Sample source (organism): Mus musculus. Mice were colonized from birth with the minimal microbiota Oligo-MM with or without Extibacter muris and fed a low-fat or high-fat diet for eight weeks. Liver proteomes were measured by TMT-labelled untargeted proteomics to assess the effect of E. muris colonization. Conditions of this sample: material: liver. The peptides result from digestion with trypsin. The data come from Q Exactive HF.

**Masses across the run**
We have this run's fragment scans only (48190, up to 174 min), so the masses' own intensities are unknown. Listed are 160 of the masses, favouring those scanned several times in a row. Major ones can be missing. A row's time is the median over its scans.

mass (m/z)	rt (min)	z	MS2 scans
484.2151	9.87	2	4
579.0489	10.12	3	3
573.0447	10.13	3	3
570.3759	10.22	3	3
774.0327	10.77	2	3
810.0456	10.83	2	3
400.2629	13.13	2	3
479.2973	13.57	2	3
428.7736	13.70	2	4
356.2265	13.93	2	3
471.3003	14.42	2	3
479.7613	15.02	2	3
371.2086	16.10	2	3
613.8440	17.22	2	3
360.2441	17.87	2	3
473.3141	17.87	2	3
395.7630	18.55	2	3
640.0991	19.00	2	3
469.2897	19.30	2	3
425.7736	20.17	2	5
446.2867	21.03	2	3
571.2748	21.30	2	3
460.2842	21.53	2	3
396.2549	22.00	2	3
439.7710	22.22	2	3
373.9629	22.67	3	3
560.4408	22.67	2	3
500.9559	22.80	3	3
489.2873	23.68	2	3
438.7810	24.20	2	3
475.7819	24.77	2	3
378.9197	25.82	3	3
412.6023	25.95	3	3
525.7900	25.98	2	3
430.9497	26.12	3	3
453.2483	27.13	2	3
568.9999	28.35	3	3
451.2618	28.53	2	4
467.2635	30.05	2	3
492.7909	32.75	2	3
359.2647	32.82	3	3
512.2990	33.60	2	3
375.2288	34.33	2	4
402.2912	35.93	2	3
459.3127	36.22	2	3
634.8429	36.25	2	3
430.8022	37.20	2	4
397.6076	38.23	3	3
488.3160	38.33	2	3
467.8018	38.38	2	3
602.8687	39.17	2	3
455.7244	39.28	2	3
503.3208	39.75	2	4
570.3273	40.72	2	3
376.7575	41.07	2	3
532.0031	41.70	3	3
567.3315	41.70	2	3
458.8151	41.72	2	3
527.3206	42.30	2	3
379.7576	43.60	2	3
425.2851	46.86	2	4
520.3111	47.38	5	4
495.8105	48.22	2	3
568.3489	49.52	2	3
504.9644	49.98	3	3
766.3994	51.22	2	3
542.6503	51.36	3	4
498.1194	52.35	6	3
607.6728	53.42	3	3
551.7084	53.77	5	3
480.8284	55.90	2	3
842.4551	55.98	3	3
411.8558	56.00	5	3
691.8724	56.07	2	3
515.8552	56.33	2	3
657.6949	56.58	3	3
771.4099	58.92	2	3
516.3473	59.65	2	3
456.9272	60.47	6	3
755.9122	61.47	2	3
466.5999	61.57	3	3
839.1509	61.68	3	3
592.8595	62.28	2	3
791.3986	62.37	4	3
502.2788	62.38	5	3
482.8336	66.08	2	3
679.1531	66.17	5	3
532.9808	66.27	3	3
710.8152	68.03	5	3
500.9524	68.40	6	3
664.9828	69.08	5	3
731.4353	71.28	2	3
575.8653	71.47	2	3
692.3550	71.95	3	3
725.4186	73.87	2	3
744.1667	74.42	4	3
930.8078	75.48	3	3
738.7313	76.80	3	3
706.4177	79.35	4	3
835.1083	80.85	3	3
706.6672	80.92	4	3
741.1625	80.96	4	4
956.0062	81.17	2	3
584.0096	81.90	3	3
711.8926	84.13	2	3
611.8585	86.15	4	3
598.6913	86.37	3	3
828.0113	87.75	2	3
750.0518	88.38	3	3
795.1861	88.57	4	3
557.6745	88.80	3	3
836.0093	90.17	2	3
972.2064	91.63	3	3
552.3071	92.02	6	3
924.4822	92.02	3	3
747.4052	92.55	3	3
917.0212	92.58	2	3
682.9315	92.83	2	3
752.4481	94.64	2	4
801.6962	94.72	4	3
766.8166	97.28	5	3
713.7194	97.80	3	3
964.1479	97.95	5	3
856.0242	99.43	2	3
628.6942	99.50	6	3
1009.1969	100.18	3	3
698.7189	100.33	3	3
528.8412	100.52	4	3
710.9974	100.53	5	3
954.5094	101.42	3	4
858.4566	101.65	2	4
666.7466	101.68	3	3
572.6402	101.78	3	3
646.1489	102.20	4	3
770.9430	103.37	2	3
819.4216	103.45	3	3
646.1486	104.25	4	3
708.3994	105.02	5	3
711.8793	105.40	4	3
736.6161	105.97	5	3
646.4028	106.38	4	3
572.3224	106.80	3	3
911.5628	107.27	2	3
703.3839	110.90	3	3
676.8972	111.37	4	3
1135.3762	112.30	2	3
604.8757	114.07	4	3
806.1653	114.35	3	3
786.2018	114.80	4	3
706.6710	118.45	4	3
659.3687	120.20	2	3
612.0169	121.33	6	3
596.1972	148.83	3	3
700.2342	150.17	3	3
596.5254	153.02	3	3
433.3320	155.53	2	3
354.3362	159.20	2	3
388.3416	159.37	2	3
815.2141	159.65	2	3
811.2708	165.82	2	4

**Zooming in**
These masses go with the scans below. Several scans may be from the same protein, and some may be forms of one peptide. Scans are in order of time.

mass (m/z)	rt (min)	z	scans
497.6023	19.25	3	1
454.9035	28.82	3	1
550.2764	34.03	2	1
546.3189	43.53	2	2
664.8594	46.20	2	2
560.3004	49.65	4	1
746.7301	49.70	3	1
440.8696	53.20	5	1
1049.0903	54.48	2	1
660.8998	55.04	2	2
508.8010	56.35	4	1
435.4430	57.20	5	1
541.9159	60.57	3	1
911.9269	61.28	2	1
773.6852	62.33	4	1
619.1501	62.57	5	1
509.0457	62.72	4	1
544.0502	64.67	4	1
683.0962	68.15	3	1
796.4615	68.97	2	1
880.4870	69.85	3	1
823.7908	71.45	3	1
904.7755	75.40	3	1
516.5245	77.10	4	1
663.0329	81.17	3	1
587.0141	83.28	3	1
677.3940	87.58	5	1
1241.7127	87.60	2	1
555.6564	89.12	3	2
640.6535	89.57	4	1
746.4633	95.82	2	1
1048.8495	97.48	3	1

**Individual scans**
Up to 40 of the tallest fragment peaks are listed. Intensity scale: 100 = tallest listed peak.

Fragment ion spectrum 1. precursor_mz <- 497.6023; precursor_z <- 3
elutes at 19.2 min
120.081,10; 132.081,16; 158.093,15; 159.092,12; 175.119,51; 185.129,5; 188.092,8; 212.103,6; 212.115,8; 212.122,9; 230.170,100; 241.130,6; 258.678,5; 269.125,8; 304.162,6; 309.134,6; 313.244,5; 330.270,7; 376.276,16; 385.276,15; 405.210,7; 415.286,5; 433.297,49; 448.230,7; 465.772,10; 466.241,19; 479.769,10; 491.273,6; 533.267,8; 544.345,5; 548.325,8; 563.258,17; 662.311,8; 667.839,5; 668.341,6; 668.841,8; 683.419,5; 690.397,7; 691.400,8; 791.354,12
Fragment ions:
175.12	y1
304.16	y2
405.21	y3
533.27	y4
662.31	y5
791.35	y6
544.35	b2
479.77	b5 2+
158.09	y1-NH3
683.42	b3-NH3
330.27	a1
159.09	immonium W
230.17	whole tag
Best hit: [TMT6plex]-KWREEQTER
Estimated probability: 85%
Other contenders: K[TMT6plex]WREEQTER, 15%
The site of the modification is ambiguous.

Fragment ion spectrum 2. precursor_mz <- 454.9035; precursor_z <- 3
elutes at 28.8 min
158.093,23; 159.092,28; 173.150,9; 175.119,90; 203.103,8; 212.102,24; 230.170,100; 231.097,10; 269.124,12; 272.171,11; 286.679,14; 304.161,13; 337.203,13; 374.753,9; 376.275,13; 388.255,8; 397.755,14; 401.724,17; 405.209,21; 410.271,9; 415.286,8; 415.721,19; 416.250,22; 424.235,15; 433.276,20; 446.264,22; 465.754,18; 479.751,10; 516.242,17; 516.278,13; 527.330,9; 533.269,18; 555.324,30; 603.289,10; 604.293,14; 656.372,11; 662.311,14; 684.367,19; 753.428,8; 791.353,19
Against scan 1, the neutral mass is about 128.10 Da lighter. Recurring here: that scan's y1, y2, y3, y4, y5 and y6. Moved by the same mass, divided by the ion's charge: that scan's b2 to 416.25 (b1 here), b5 2+ to 415.72 (b4 2+ here).
Fragment ions:
175.12	y1
304.16	y2
405.21	y3
533.27	y4
662.31	y5
791.35	y6
416.25	b1
286.68	b2 2+
415.72	b4 2+
479.75	b5 2+
158.09	y1-NH3
516.24	y4-NH3
555.32	b2-NH3
684.37	b3-NH3
388.26	a1
203.10	TE-CO internal
231.10	TE internal
159.09	immonium W
230.17	whole tag
Best hit: [TMT6plex]-WREEQTER
Estimated probability: 99%
Other contenders: none

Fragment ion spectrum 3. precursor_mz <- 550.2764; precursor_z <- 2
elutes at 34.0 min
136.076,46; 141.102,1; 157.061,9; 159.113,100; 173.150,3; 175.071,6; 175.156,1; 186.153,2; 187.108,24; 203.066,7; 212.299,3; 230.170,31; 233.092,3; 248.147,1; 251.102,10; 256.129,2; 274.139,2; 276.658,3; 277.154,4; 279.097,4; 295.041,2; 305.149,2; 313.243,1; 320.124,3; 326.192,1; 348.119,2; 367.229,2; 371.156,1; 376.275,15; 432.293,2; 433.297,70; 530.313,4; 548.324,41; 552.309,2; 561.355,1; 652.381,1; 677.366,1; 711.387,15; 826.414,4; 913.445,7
Fragment ions:
376.28	y1
433.30	y2
548.32	y3
711.39	y4
826.41	y5
913.45	y6
187.11	b2
274.14	b3
530.31	y3-H2O
256.13	b3-H2O
371.16	b4-H2O
159.11	a2
175.07	SD-CO internal
203.07	SD internal
251.10	DY-CO internal
279.10	DY internal
136.08	immonium Y
230.17	whole tag
Best hit: SVSDYDGK[TMT6plex]
Estimated probability: 99%
Other contenders: none

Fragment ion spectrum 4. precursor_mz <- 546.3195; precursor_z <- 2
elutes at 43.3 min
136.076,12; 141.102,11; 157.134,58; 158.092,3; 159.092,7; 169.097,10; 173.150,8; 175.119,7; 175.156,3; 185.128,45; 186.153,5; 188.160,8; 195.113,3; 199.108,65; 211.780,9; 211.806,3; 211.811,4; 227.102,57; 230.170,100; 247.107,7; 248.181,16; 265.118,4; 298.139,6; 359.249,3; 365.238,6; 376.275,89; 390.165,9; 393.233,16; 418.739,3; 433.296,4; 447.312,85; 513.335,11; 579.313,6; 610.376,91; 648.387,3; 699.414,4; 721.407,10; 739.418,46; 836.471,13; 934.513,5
Fragment ions:
376.28	y1
447.31	y2
610.38	y3
739.42	y4
836.47	y5
418.74	y5 2+
185.13	b2
359.25	y1-NH3
721.41	y4-H2O
157.13	a2
141.10	AP-CO internal
169.10	AP internal
199.11	PE-CO internal
227.10	PE internal
298.14	APE internal
390.17	PEY internal
136.08	immonium Y
230.17	whole tag
Best hit: ALAPEYAK[TMT6plex]
Estimated probability: 99%
Other contenders: none

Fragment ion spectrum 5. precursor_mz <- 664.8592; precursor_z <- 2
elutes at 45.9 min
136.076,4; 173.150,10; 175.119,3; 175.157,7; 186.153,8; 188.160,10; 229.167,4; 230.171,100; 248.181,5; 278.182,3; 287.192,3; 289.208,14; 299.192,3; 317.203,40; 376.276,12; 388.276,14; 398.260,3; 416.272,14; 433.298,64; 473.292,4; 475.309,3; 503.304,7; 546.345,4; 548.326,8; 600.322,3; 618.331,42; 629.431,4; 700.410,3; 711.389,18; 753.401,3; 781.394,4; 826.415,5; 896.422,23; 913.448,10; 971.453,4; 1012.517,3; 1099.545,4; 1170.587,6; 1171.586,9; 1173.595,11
Compared with scan 3, this peptide measures about 229.17 Da heavier. Recurring here: scan 3's y1, y2, y3, y4, y5 and y6. Shifted by that mass: scan 3's b2 to 416.27, b3 to 503.30.
Fragment ions:
376.28	y1
433.30	y2
548.33	y3
711.39	y4
826.42	y5
913.45	y6
1012.52	y7
317.20	b1
416.27	b2
503.30	b3
618.33	b4
781.39	b5
896.42	b6
398.26	b2-H2O
600.32	b4-H2O
289.21	a1
388.28	a2
475.31	a3
753.40	a5
136.08	immonium Y
230.17	whole tag
Best hit: [TMT6plex]-SVSDYDGK[TMT6plex]
Estimated probability: 99%
Other contenders: none

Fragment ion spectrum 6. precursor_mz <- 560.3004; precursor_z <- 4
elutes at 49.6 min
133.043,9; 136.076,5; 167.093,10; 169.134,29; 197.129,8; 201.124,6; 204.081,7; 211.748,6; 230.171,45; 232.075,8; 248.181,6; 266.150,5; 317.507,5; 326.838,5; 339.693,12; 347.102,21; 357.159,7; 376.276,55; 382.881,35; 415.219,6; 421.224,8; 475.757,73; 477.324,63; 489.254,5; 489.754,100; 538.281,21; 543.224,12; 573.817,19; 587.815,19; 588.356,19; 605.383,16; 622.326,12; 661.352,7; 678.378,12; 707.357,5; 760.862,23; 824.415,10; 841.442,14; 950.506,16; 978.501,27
Fragment ions:
376.28	y1
477.32	y2
605.38	y3
678.38	b3
339.69	b3 2+
841.44	b4
421.22	b4 2+
978.50	b5
489.75	b5 2+
326.84	b5 3+
538.28	b6 2+
587.82	b7 2+
760.86	b10 2+
588.36	y3-NH3
661.35	b3-NH3
824.42	b4-NH3
950.51	a5
169.13	PV-CO internal
197.13	PV internal
204.08	C[Carbamidomethyl]A-CO internal
232.08	C[Carbamidomethyl]A internal
347.10	C[Carbamidomethyl]AD internal
357.16	PVC[Carbamidomethyl] internal
543.22	PVC[Carbamidomethyl]AD internal
133.04	immonium C(cam)
136.08	immonium Y
230.17	whole tag
Best hit: [TMT6plex]-RYEYHPVC[Carbamidomethyl]ADLQTK[TMT6plex]
Estimated probability: 99%
Other contenders: none

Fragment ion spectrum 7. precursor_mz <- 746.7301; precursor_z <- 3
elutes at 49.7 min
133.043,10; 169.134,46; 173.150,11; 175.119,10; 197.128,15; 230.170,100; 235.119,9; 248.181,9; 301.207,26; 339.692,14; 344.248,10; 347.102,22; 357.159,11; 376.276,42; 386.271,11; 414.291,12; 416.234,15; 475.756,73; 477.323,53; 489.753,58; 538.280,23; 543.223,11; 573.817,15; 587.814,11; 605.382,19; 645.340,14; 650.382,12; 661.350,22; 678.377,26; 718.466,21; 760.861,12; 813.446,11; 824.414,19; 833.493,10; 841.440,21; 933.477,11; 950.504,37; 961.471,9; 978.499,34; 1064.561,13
The same neutral mass as scan 6, in a different charge state and at about the same time. The peaks in common include scan 6's b5, b5 2+, b6 2+, b7 2+, b10 2+, y1, y2 and y3.
Fragment ions:
376.28	y1
477.32	y2
605.38	y3
718.47	y4
833.49	y5
1064.56	y7
386.27	b1
678.38	b3
339.69	b3 2+
841.44	b4
978.50	b5
489.75	b5 2+
538.28	b6 2+
587.81	b7 2+
760.86	b10 2+
661.35	b3-NH3
824.41	b4-NH3
961.47	b5-NH3
650.38	a3
813.45	a4
950.50	a5
169.13	PV-CO internal
197.13	PV internal
235.12	HP internal
347.10	C[Carbamidomethyl]AD internal
357.16	PVC[Carbamidomethyl] internal
543.22	PVC[Carbamidomethyl]AD internal
133.04	immonium C(cam)
230.17	whole tag
Best hit: [TMT6plex]-RYEYHPVC[Carbamidomethyl]ADLQTK[TMT6plex]
Estimated probability: 99%
Other contenders: none

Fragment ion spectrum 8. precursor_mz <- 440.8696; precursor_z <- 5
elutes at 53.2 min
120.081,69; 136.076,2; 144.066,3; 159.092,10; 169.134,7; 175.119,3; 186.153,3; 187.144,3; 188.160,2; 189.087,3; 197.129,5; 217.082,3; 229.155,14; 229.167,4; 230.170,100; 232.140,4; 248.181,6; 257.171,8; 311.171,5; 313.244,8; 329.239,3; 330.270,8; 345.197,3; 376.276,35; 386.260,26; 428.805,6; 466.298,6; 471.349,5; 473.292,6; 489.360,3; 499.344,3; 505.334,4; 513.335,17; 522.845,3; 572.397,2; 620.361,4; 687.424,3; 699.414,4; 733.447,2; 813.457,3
Fragment ions:
376.28	y1
513.34	y2
257.17	y2 2+
699.41	y3
813.46	y4
505.33	b2
620.36	b3
311.17	PVN internal
572.40	TIK[TMT6plex] internal
687.42	K[TMT6plex]DTI internal
120.08	immonium F
159.09	immonium W
230.17	whole tag
Best hit: FK[TMT6plex]DTIK[TMT6plex]PVNWHK[TMT6plex]
Estimated probability: 99%
Other contenders: none

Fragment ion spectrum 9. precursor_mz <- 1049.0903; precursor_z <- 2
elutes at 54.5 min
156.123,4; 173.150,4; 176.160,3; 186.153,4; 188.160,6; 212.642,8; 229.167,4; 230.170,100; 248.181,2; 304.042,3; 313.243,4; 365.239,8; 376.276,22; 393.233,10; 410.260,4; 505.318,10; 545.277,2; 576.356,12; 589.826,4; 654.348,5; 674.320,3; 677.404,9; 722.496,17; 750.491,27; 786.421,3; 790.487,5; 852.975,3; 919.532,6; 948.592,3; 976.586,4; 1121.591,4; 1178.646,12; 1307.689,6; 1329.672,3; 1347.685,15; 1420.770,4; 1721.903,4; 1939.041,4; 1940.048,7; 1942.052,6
Fragment ions:
376.28	y1
505.32	y2
576.36	y3
677.40	y4
790.49	y5
919.53	y6
1121.59	y8
1347.69	y10
852.98	y11 2+
393.23	b1
750.49	b2
976.59	b4
1178.65	b6
589.83	b6 2+
1307.69	b7
654.35	b7 2+
1420.77	b8
1721.90	b11
1329.67	y10-H2O
365.24	a1
722.50	a2
948.59	a4
230.17	whole tag
Best hit: [TMT6plex]-YK[TMT6plex]PESDELTAEK[TMT6plex]
Estimated probability: 99%
Other contenders: none

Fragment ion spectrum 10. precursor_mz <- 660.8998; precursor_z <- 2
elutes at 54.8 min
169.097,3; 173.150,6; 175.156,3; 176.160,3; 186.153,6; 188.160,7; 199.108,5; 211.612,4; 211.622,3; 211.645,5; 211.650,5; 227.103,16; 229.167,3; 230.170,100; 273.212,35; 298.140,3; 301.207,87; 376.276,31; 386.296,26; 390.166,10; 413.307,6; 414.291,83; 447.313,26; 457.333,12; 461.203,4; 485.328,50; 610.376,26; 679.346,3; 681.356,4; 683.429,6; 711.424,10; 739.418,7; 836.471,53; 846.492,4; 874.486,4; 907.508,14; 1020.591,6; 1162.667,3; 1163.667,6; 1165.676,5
Against scan 4, this peptide measures about 229.16 Da heavier. Shared peaks include that scan's y1, y2, y3, y4 and y5. Moved by the same mass: scan 4's b2 to 414.29.
Fragment ions:
376.28	y1
447.31	y2
610.38	y3
739.42	y4
836.47	y5
907.51	y6
1020.59	y7
301.21	b1
414.29	b2
485.33	b3
711.42	b5
874.49	b6
273.21	a1
386.30	a2
457.33	a3
683.43	a5
846.49	a6
169.10	AP internal
199.11	PE-CO internal
227.10	PE internal
298.14	APE internal
390.17	PEY internal
461.20	APEY internal
230.17	whole tag
Best hit: [TMT6plex]-ALAPEYAK[TMT6plex]
Estimated probability: 99%
Other contenders: none

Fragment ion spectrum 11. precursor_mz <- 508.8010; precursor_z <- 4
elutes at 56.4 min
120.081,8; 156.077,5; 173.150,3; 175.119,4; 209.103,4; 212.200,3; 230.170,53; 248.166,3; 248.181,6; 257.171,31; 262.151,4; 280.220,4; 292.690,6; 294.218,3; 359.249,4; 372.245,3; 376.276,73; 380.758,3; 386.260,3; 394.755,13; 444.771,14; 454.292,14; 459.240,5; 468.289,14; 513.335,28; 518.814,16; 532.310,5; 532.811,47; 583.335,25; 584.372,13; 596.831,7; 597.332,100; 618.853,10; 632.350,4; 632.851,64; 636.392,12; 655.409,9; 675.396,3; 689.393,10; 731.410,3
Fragment ions:
376.28	y1
513.34	y2
257.17	y2 2+
584.37	y3
292.69	y3 2+
655.41	y4
294.22	b1 2+
394.76	b3 2+
468.29	b4 2+
532.81	b5 2+
597.33	b6 2+
632.85	b7 2+
689.39	b8 2+
359.25	y1-NH3
209.10	AH internal
120.08	immonium F
230.17	whole tag
Best hit: [TMT6plex]-K[TMT6plex]SNFEEALAAHK[TMT6plex]
Estimated probability: 99%
Other contenders: none

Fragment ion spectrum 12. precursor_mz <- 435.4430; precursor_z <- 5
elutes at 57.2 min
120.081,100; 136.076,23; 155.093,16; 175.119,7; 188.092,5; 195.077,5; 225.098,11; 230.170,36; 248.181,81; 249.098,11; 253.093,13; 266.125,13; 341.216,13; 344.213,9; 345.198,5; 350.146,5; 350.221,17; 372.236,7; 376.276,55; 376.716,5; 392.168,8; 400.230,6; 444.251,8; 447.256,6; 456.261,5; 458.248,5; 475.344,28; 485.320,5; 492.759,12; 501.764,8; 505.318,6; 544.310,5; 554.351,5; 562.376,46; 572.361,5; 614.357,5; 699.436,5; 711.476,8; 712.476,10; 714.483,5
Fragment ions:
376.28	y1
475.34	y2
562.38	y3
699.44	y4
350.22	y4 2+
456.26	y6 2+
376.72	b5 2+
458.25	b6 2+
501.76	b7 2+
341.22	y4-H2O 2+
447.26	y6-H2O 2+
492.76	b7-H2O 2+
225.10	HS internal
253.09	DH internal
350.15	PDH internal
120.08	immonium F
136.08	immonium Y
230.17	whole tag
Best hit: [TMT6plex]-HQGSLYSLFPDHSVK[TMT6plex]
Estimated probability: 99%
Other contenders: none

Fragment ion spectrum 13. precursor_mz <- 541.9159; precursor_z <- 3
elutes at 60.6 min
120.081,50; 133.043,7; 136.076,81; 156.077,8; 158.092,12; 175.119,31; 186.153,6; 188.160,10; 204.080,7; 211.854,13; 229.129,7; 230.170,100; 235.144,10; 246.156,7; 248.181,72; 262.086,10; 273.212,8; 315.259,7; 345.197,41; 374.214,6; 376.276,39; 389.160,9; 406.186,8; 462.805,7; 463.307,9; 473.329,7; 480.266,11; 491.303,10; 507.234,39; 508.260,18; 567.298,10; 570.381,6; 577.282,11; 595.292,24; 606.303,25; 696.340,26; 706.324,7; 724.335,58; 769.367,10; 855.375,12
Fragment ions:
175.12	y1
246.16	y2
406.19	y3
507.23	y4
606.30	y5
769.37	y6
345.20	b1
508.26	b2
595.29	b3
724.34	b4
855.38	b5
158.09	y1-NH3
229.13	y2-NH3
389.16	y3-NH3
577.28	b3-H2O
706.32	b4-H2O
480.27	a2
567.30	a3
696.34	a4
262.09	TC[Carbamidomethyl] internal
133.04	immonium C(cam)
136.08	immonium Y
230.17	whole tag
Best hit: [TMT6plex]-DYSEMYVTC[Carbamidomethyl]AR
Estimated probability: 99%
Other contenders: none

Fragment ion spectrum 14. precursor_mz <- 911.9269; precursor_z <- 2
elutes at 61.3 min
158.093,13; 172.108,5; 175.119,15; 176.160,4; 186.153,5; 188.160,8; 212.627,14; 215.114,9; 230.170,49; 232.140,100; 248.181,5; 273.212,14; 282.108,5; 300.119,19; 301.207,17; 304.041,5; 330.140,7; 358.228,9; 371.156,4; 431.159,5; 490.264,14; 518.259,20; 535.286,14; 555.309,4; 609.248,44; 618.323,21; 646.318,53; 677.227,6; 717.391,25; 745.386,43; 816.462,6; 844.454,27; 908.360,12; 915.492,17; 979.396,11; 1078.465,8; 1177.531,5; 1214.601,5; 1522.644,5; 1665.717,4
Fragment ions:
175.12	y1
232.14	y2
609.25	y5
908.36	y8
979.40	y9
1078.47	y10
1177.53	y11
1522.64	y14
301.21	b1
358.23	b2
518.26	b3
646.32	b4
745.39	b5
844.45	b6
915.49	b7
1214.60	b10
158.09	y1-NH3
215.11	y2-NH3
330.14	y3-NH3
273.21	a1
490.26	a3
618.32	a4
717.39	a5
816.46	a6
282.11	PSD-H2O internal
300.12	PSD internal
371.16	APSD internal
431.16	PSDM internal
677.23	PSDMMD internal
230.17	whole tag
Best hit: [TMT6plex]-AGC[Carbamidomethyl]QVVAPSDMMDGR
Estimated probability: 99%
Other contenders: none

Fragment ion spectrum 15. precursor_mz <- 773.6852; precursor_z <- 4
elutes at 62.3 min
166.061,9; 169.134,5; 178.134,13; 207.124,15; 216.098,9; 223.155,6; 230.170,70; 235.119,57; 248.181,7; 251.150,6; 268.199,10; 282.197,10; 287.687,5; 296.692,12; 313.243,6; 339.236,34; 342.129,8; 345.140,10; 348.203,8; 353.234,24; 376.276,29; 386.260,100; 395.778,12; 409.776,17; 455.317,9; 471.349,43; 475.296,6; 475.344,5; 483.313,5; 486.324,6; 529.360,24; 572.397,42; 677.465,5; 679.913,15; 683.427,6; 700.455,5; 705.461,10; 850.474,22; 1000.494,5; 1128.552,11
Fragment ions:
376.28	y1
475.34	y2
572.40	y3
700.46	y4
529.36	y5 2+
679.91	y7 2+
850.47	y10 2+
471.35	b2
705.46	b4
353.23	b4 2+
409.78	b5 2+
475.30	b6 2+
683.43	y4-NH3
677.47	a4
342.13	PED internal
345.14	SQE internal
348.20	PHL internal
1000.49	PEDWDK[TMT6plex] internal
230.17	whole tag
Best hit: IK[TMT6plex]PHLMSQEVPEDWDK[TMT6plex]QPVK[TMT6plex]
Estimated probability: 99%
Other contenders: none

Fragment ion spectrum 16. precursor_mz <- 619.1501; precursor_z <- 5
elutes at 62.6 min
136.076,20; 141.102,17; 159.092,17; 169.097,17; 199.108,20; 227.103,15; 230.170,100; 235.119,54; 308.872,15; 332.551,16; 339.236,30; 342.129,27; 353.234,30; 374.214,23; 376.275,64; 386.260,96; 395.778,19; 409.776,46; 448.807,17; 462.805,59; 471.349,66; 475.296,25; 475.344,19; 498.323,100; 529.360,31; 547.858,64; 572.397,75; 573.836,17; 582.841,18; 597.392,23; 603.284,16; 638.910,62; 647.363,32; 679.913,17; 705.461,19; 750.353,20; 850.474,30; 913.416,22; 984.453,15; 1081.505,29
The same neutral mass as scan 15, in a different charge state and at about the same time. Recurring here: scan 15's b5 2+, b6 2+, y1, y2, y3, y5 2+, y7 2+ and y10 2+.
Fragment ions:
376.28	y1
475.34	y2
572.40	y3
529.36	y5 2+
679.91	y7 2+
850.47	y10 2+
471.35	b2
705.46	b4
353.23	b4 2+
409.78	b5 2+
475.30	b6 2+
582.84	b8 2+
647.36	b9 2+
573.84	b8-H2O 2+
342.13	PED internal
159.09	immonium W
230.17	whole tag
Best hit: IK[TMT6plex]PHLMSQEVPEDWDK[TMT6plex]QPVK[TMT6plex]
Estimated probability: 99%
Other contenders: none

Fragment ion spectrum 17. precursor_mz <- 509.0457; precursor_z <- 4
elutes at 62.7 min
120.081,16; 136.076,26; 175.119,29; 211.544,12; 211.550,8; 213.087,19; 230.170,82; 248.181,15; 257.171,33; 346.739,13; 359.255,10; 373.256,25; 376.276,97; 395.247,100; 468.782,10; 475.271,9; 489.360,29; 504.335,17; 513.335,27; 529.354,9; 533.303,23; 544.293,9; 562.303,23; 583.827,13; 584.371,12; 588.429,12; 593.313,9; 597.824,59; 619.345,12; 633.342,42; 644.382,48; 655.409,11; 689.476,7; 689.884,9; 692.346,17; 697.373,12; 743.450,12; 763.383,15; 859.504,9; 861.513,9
Compared with scan 11, the neutral mass is about 0.98 Da heavier. The peaks in common include scan 11's y1, y2, y2 2+, y3 and y4. Moved by the same mass, divided by the ion's charge: scan 11's b3 2+ to 395.25, b4 2+ to 468.78, b5 2+ to 533.30, b6 2+ to 597.82, b7 2+ to 633.34.
Fragment ions:
376.28	y1
513.34	y2
257.17	y2 2+
584.37	y3
655.41	y4
395.25	b3 2+
468.78	b4 2+
533.30	b5 2+
597.82	b6 2+
633.34	b7 2+
689.88	b8 2+
120.08	immonium F
230.17	whole tag
Best hit: [TMT6plex]-K[TMT6plex]SN[Deamidated]FEEALAAHK[TMT6plex]
Estimated probability: 98%
Other contenders: none

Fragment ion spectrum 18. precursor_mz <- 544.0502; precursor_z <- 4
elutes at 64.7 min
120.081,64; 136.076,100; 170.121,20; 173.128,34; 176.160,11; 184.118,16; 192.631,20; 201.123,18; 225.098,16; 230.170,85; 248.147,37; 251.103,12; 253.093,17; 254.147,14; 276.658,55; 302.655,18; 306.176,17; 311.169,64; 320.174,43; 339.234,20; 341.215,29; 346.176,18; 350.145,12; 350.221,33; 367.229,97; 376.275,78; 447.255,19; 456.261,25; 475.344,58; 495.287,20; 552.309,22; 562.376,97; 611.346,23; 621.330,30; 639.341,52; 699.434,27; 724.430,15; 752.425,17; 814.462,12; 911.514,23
Same neutral mass as scan 12, in a different charge state, but 7 min later. Recurring here: that scan's y1, y2, y3, y4, y4 2+ and y6 2+.
Fragment ions:
376.28	y1
475.34	y2
562.38	y3
699.43	y4
350.22	y4 2+
814.46	y5
911.51	y6
456.26	y6 2+
367.23	b1
184.12	b1 2+
495.29	b2
248.15	b2 2+
552.31	b3
276.66	b3 2+
639.34	b4
320.17	b4 2+
752.43	b5
341.22	y4-H2O 2+
447.26	y6-H2O 2+
621.33	b4-H2O
311.17	b4-H2O 2+
339.23	a1
611.35	a4
724.43	a5
173.13	SL-CO internal
201.12	SL internal
225.10	HS internal
251.10	YS internal
253.09	DH internal
350.15	PDH internal
120.08	immonium F
136.08	immonium Y
230.17	whole tag
Best hit: [TMT6plex]-HQGSLYSLFPDHSVK[TMT6plex]
Estimated probability: 99%
Other contenders: none

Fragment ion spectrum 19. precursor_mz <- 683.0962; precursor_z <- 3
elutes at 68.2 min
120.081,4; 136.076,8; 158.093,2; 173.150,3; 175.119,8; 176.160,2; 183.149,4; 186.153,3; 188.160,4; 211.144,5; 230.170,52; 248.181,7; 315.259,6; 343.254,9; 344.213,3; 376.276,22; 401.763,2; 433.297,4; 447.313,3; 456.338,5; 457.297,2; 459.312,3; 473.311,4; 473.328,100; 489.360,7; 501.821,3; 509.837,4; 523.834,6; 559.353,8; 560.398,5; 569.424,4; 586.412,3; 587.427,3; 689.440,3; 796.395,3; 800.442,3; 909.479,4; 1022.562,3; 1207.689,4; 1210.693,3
Fragment ions:
376.28	y1
489.36	y2
560.40	y3
689.44	y4
587.43	b1
473.31	b5 2+
523.83	b6 2+
559.35	b7 2+
230.17	whole tag
Best hit: [TMT6plex]-K[TMT6plex]ISGTTALQEALK[TMT6plex]
Estimated probability: 99%
Other contenders: none

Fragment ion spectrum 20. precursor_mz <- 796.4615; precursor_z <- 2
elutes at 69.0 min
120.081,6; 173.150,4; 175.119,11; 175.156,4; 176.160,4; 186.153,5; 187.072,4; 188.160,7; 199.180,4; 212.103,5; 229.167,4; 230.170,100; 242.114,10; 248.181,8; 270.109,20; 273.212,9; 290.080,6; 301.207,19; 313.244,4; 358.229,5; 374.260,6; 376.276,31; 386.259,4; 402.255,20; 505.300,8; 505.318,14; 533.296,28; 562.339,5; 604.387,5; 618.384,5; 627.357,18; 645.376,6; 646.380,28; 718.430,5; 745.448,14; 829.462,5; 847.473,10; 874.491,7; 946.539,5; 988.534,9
Fragment ions:
376.28	y1
505.32	y2
604.39	y3
718.43	y4
847.47	y5
946.54	y6
301.21	b1
402.26	b2
533.30	b3
646.38	b4
745.45	b5
874.49	b6
988.53	b7
829.46	y5-H2O
273.21	a1
374.26	a2
505.30	a3
618.38	a4
230.17	whole tag
Best hit: [TMT6plex]-ATMLVENVEK[TMT6plex]
Estimated probability: 99%
Other contenders: none

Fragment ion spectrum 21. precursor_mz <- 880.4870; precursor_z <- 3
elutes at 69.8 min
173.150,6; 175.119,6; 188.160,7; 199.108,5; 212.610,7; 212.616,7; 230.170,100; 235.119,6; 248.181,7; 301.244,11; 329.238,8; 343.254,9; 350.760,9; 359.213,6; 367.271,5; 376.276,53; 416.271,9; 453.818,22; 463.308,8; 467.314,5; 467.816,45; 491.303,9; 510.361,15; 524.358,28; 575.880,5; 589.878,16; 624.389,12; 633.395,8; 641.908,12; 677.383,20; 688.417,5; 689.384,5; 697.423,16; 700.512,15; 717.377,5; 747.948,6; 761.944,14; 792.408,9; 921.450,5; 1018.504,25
Fragment ions:
376.28	y1
491.30	y2
677.38	y3
792.41	y4
921.45	y5
1018.50	y6
343.25	b1
700.51	b2
350.76	b2 2+
467.82	b4 2+
524.36	b5 2+
589.88	b6 2+
633.40	b7 2+
697.42	b8 2+
761.94	b9 2+
624.39	b7-H2O 2+
688.42	b8-H2O 2+
235.12	PH internal
230.17	whole tag
Best hit: [TMT6plex]-IK[TMT6plex]PHLMSQEVPEDWDK[TMT6plex]
Estimated probability: 99%
Other contenders: none

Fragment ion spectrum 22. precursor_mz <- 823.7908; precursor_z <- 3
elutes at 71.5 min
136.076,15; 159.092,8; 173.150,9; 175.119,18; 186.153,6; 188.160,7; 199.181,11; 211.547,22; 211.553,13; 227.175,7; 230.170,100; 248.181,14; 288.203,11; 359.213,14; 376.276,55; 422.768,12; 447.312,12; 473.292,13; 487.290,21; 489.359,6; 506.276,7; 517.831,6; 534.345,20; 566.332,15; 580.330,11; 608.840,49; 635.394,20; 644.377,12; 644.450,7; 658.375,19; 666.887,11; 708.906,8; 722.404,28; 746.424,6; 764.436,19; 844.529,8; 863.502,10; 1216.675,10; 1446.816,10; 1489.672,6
Fragment ions:
376.28	y1
447.31	y2
534.35	y3
635.39	y4
764.44	y5
863.50	y6
644.45	b2
844.53	b4
422.77	b4 2+
487.29	b5 2+
580.33	b6 2+
1216.68	b7
608.84	b7 2+
658.38	b8 2+
722.40	b9 2+
746.42	y5-H2O
136.08	immonium Y
159.09	immonium W
230.17	whole tag
Best hit: [TMT6plex]-GK[TMT6plex]AEEWGVQYVETSAK[TMT6plex]
Estimated probability: 99%
Other contenders: none

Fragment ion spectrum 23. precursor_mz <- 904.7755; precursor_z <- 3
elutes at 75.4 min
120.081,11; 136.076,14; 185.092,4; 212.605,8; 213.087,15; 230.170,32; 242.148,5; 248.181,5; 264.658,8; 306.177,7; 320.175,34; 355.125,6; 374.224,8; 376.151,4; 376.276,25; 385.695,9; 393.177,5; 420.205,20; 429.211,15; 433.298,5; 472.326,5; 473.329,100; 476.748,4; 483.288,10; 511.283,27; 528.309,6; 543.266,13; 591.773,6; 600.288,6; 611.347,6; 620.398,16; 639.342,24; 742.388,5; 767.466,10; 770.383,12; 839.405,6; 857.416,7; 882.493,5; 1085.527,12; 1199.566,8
Fragment ions:
376.28	y1
473.33	y2
620.40	y3
767.47	y4
882.49	y5
374.22	b2
511.28	b3
639.34	b4
320.18	b4 2+
770.38	b5
385.70	b5 2+
857.42	b6
429.21	b6 2+
1085.53	b8
543.27	b8 2+
1199.57	b9
600.29	b9 2+
839.41	b6-H2O
420.21	b6-H2O 2+
476.75	b7-H2O 2+
591.77	b9-NH3 2+
483.29	a3
611.35	a4
742.39	a5
185.09	PD-CO internal
213.09	PD internal
376.15	PDY internal
120.08	immonium F
136.08	immonium Y
230.17	whole tag
Best hit: [TMT6plex]-GSHQMSLDNPDYQQDFFPK[TMT6plex]
Estimated probability: 99%
Other contenders: none

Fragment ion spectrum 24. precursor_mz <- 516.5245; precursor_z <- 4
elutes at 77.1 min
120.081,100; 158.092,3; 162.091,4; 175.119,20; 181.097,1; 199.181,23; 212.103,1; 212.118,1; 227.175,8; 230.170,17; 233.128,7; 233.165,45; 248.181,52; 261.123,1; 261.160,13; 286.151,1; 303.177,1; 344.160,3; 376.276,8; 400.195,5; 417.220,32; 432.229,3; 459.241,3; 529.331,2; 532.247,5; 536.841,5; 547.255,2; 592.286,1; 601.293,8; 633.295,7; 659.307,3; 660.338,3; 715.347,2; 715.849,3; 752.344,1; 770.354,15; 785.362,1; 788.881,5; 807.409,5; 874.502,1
Fragment ions:
175.12	y1
303.18	y2
417.22	y3
532.25	y4
633.30	y5
770.35	y6
158.09	y1-NH3
286.15	y2-NH3
400.20	y3-NH3
752.34	y6-H2O
233.17	LF-CO internal
261.16	LF internal
120.08	immonium F
230.17	whole tag
Best hit: [TMT6plex]-ILFIFIDSDHTDNQR
Estimated probability: 90%
Other contenders: none

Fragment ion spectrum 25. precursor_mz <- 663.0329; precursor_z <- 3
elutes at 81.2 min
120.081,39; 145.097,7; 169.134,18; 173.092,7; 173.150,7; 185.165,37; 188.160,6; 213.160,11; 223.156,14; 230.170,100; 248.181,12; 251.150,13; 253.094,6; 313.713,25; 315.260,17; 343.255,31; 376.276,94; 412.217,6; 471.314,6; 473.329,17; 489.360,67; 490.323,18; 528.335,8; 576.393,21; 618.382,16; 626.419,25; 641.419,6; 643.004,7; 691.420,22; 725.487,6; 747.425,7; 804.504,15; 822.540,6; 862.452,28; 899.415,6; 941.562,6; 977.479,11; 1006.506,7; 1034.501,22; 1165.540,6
Fragment ions:
376.28	y1
489.36	y2
626.42	y3
313.71	y3 2+
725.49	y4
822.54	y5
343.26	b1
490.32	b2
618.38	b3
747.43	b4
862.45	b5
977.48	b6
1034.50	b7
1165.54	b8
315.26	a1
1006.51	a7
223.16	HL-CO internal
251.15	HL internal
120.08	immonium F
230.17	whole tag
Best hit: [TMT6plex]-LFQEDN[Deamidated]GMPVHLK[TMT6plex]
Estimated probability: 90%
Other contenders: none

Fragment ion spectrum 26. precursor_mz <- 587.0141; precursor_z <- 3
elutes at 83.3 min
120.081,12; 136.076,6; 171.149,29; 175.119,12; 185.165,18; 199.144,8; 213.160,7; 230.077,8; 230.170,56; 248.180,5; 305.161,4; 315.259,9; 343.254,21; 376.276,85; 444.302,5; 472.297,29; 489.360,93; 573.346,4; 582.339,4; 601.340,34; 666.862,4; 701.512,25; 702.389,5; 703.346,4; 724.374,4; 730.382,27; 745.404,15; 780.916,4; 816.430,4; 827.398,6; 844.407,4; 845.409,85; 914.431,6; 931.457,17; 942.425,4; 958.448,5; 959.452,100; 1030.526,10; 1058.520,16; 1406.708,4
Fragment ions:
376.28	y1
489.36	y2
701.51	y4
343.25	b1
472.30	b2
601.34	b3
730.38	b4
845.41	b5
959.45	b6
1058.52	b7
827.40	b5-H2O
942.43	b6-NH3
315.26	a1
444.30	a2
573.35	a3
702.39	a4
931.46	a6
1030.53	a7
185.17	VL-CO internal
213.16	VL internal
230.08	DN internal
230.17	whole tag
Best hit: [TMT6plex]-LEEEDNVLVLK[TMT6plex]
Estimated probability: 99%
Other contenders: none

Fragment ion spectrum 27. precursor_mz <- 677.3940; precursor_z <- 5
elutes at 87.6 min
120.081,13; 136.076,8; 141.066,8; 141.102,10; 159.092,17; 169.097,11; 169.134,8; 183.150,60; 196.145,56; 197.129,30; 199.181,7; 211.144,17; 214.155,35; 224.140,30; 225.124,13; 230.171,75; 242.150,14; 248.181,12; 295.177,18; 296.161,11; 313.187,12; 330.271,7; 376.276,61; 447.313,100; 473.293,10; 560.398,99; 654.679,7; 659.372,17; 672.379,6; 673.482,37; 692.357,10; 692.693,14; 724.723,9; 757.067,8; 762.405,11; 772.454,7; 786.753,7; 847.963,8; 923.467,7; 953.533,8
Fragment ions:
376.28	y1
447.31	y2
560.40	y3
673.48	y4
242.15	b2
313.19	b3
224.14	b2-H2O
225.12	b2-NH3
295.18	b3-H2O
296.16	b3-NH3
214.16	a2
141.10	AP-CO internal
169.10	AP internal
183.15	PI-CO internal
211.14	PI internal
473.29	DK[TMT6plex] internal
659.37	WDK[TMT6plex] internal
772.45	IWDK[TMT6plex] internal
136.08	immonium Y
159.09	immonium W
230.17	whole tag
Best hit: QLAPIWDK[TMT6plex]LGETYK[TMT6plex]DHENIIIAK[TMT6plex]
Estimated probability: 90%
Other contenders: none

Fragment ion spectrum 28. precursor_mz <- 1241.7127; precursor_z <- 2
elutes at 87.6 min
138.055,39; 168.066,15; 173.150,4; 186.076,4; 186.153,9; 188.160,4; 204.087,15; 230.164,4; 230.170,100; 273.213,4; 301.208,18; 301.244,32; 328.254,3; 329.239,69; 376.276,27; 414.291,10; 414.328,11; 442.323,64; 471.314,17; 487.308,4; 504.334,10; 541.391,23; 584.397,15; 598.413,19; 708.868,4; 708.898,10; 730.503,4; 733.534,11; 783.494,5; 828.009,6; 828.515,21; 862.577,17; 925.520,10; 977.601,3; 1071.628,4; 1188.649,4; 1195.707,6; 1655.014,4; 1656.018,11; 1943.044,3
Fragment ions:
376.28	y1
733.53	y2
862.58	y3
977.60	y4
1195.71	y6
329.24	b1
442.32	b2
541.39	b3
598.41	b4
783.49	b6
1188.65	b9
301.24	a1
414.33	a2
487.31	EK[TMT6plex] internal
230.17	whole tag
Best hit: [TMT6plex]-VLVGANFEEVAFDEK[TMT6plex]K[TMT6plex]
Estimated probability: 99%
Other contenders: none

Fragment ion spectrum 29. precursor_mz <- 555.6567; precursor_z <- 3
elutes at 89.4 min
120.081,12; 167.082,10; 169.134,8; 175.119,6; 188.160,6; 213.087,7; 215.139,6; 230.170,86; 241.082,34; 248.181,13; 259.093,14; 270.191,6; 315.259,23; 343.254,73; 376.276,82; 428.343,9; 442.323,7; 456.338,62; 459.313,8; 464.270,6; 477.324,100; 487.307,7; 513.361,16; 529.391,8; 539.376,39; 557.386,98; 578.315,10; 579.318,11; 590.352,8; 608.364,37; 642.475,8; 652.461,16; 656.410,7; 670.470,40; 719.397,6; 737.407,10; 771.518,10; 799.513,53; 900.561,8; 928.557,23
Fragment ions:
376.28	y1
477.32	y2
608.36	y3
737.41	y4
343.25	b1
456.34	b2
557.39	b3
670.47	b4
799.51	b5
928.56	b6
459.31	y2-H2O
590.35	y3-H2O
719.40	y4-H2O
539.38	b3-H2O
652.46	b4-H2O
315.26	a1
428.34	a2
529.39	a3
642.48	a4
771.52	a5
900.56	a6
215.14	IT internal
241.08	EE-H2O internal
259.09	EE internal
230.17	whole tag
Best hit: [TMT6plex]-LITLEEEMTK[TMT6plex]
Estimated probability: 99%
Other contenders: none

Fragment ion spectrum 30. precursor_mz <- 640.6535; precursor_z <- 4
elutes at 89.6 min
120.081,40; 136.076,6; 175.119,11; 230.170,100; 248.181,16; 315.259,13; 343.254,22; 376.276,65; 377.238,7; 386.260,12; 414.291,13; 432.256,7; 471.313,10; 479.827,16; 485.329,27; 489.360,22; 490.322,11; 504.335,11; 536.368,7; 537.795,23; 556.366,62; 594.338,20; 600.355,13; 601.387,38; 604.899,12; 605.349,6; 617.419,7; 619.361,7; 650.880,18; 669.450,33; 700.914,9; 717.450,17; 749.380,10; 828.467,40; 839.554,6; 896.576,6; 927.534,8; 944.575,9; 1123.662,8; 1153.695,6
Fragment ions:
376.28	y1
504.34	y3
601.39	y4
479.83	y5 2+
536.37	y6 2+
604.90	y7 2+
343.25	b1
414.29	b2
485.33	b3
556.37	b4
669.45	b5
839.55	b7
896.58	b8
471.31	y5-NH3 2+
315.26	a1
230.17	whole tag
Best hit: [TMT6plex]-LAAAILGGVDQIHIK[TMT6plex]PGAK[TMT6plex]
Estimated probability: 99%
Other contenders: none

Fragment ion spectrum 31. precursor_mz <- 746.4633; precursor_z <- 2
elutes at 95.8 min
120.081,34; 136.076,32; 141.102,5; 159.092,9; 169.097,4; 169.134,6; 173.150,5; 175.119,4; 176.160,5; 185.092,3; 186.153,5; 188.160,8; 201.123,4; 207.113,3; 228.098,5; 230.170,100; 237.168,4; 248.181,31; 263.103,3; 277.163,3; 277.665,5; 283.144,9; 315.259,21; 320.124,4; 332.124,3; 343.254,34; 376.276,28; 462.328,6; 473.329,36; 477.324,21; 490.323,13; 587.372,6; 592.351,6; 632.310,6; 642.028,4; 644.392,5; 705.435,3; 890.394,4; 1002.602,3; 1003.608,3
Fragment ions:
376.28	y1
477.32	y2
592.35	y3
705.44	y4
1002.60	y7
343.25	b1
490.32	b2
587.37	b3
315.26	a1
462.33	a2
120.08	immonium F
230.17	whole tag
1003.61	y7 isotope
Best hit: [TMT6plex]-LFPSLLDTK[TMT6plex]
Estimated probability: 99%
Other contenders: none

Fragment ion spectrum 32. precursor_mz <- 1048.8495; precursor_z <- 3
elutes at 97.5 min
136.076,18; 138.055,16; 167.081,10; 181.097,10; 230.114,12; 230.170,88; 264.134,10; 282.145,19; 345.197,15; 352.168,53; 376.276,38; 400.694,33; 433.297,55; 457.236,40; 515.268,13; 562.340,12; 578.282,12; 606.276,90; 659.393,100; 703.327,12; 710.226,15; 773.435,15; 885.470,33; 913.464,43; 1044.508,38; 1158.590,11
Fragment ions:
376.28	y1
433.30	y2
562.34	y3
659.39	y4
773.44	y5
345.20	b1
606.28	b3
703.33	b4
913.46	b6
1044.51	b7
578.28	a3
885.47	a6
136.08	immonium Y
230.17	whole tag
Best hit: [TMT6plex]-DTC[Carbamidomethyl]PPLMLYNPTTYQMDVNPEGK[TMT6plex] at M+2
Estimated probability: 85%
Other contenders: another sequence or form, 15%

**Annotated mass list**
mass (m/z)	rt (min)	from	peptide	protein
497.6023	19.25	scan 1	[TMT6plex]-KWREEQTER (site uncertain)	Clta
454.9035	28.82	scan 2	[TMT6plex]-WREEQTER	Clta
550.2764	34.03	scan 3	SVSDYDGK[TMT6plex]	P4hb
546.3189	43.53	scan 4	ALAPEYAK[TMT6plex]	P4hb
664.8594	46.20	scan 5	[TMT6plex]-SVSDYDGK[TMT6plex]	P4hb
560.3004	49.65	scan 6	[TMT6plex]-RYEYHPVC[Carbamidomethyl]ADLQTK[TMT6plex]	Chchd3
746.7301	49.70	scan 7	[TMT6plex]-RYEYHPVC[Carbamidomethyl]ADLQTK[TMT6plex]	Chchd3
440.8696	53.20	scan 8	FK[TMT6plex]DTIK[TMT6plex]PVNWHK[TMT6plex]	Tmem30a
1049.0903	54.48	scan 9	[TMT6plex]-YK[TMT6plex]PESDELTAEK[TMT6plex]	P4hb
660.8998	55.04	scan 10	[TMT6plex]-ALAPEYAK[TMT6plex]	P4hb
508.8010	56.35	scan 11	[TMT6plex]-K[TMT6plex]SNFEEALAAHK[TMT6plex]	P4hb
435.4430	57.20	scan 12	[TMT6plex]-HQGSLYSLFPDHSVK[TMT6plex]	Rgn
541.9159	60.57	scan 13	[TMT6plex]-DYSEMYVTC[Carbamidomethyl]AR	Rgn
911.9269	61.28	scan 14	[TMT6plex]-AGC[Carbamidomethyl]QVVAPSDMMDGR	Alad
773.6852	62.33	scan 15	IK[TMT6plex]PHLMSQEVPEDWDK[TMT6plex]QPVK[TMT6plex]	P4hb
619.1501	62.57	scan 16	IK[TMT6plex]PHLMSQEVPEDWDK[TMT6plex]QPVK[TMT6plex]	P4hb
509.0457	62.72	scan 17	[TMT6plex]-K[TMT6plex]SN[Deamidated]FEEALAAHK[TMT6plex]	P4hb
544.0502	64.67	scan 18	[TMT6plex]-HQGSLYSLFPDHSVK[TMT6plex]	Rgn
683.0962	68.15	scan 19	[TMT6plex]-K[TMT6plex]ISGTTALQEALK[TMT6plex]	Clip1 (or a close relative)
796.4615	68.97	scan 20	[TMT6plex]-ATMLVENVEK[TMT6plex]	Acsl5
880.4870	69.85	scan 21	[TMT6plex]-IK[TMT6plex]PHLMSQEVPEDWDK[TMT6plex]	P4hb
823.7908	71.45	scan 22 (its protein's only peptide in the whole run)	[TMT6plex]-GK[TMT6plex]AEEWGVQYVETSAK[TMT6plex]	Ralb (rests on one peptide)
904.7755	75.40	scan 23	[TMT6plex]-GSHQMSLDNPDYQQDFFPK[TMT6plex]	Egfr
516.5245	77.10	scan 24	[TMT6plex]-ILFIFIDSDHTDNQR	P4hb
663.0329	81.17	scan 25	[TMT6plex]-LFQEDN[Deamidated]GMPVHLK[TMT6plex]	Cox7a2
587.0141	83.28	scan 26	[TMT6plex]-LEEEDNVLVLK[TMT6plex]	P4hb
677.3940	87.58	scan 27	QLAPIWDK[TMT6plex]LGETYK[TMT6plex]DHENIIIAK[TMT6plex]	P4hb
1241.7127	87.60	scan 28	[TMT6plex]-VLVGANFEEVAFDEK[TMT6plex]K[TMT6plex]	P4hb
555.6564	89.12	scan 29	[TMT6plex]-LITLEEEMTK[TMT6plex]	P4hb
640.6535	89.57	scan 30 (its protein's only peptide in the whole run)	[TMT6plex]-LAAAILGGVDQIHIK[TMT6plex]PGAK[TMT6plex]	Fbl (rests on one peptide)
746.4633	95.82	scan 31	[TMT6plex]-LFPSLLDTK[TMT6plex]	Glyat
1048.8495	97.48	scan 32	[TMT6plex]-DTC[Carbamidomethyl]PPLMLYNPTTYQMDVNPEGK[TMT6plex] at M+2	Egfr

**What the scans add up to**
- Scans 1 and 2: 2 peptides of Clathrin light chain A (Clta, O08585). These scans cover residues 111-119 of its 235 residues.
- Scans 3, 4, 5, 9, 10, 11, 15, 16, 17, 21, 24, 26, 27, 28 and 29: 11 peptides of Protein disulfide-isomerase (P4hb, P09103). These scans cover residues 22-44, 60-67, 266-273, 288-302, 319-340, 353-388 and 404-426 of its 509 residues.
- Scans 12, 13 and 18: 2 peptides of Regucalcin (Rgn, Q64374). These scans cover residues 130-144 and 254-264 of its 299 residues.
- Scans 23 and 32: 2 peptides of Epidermal growth factor receptor (Egfr, Q01279). These scans cover residues 262-284 and 1161-1179 of its 1210 residues.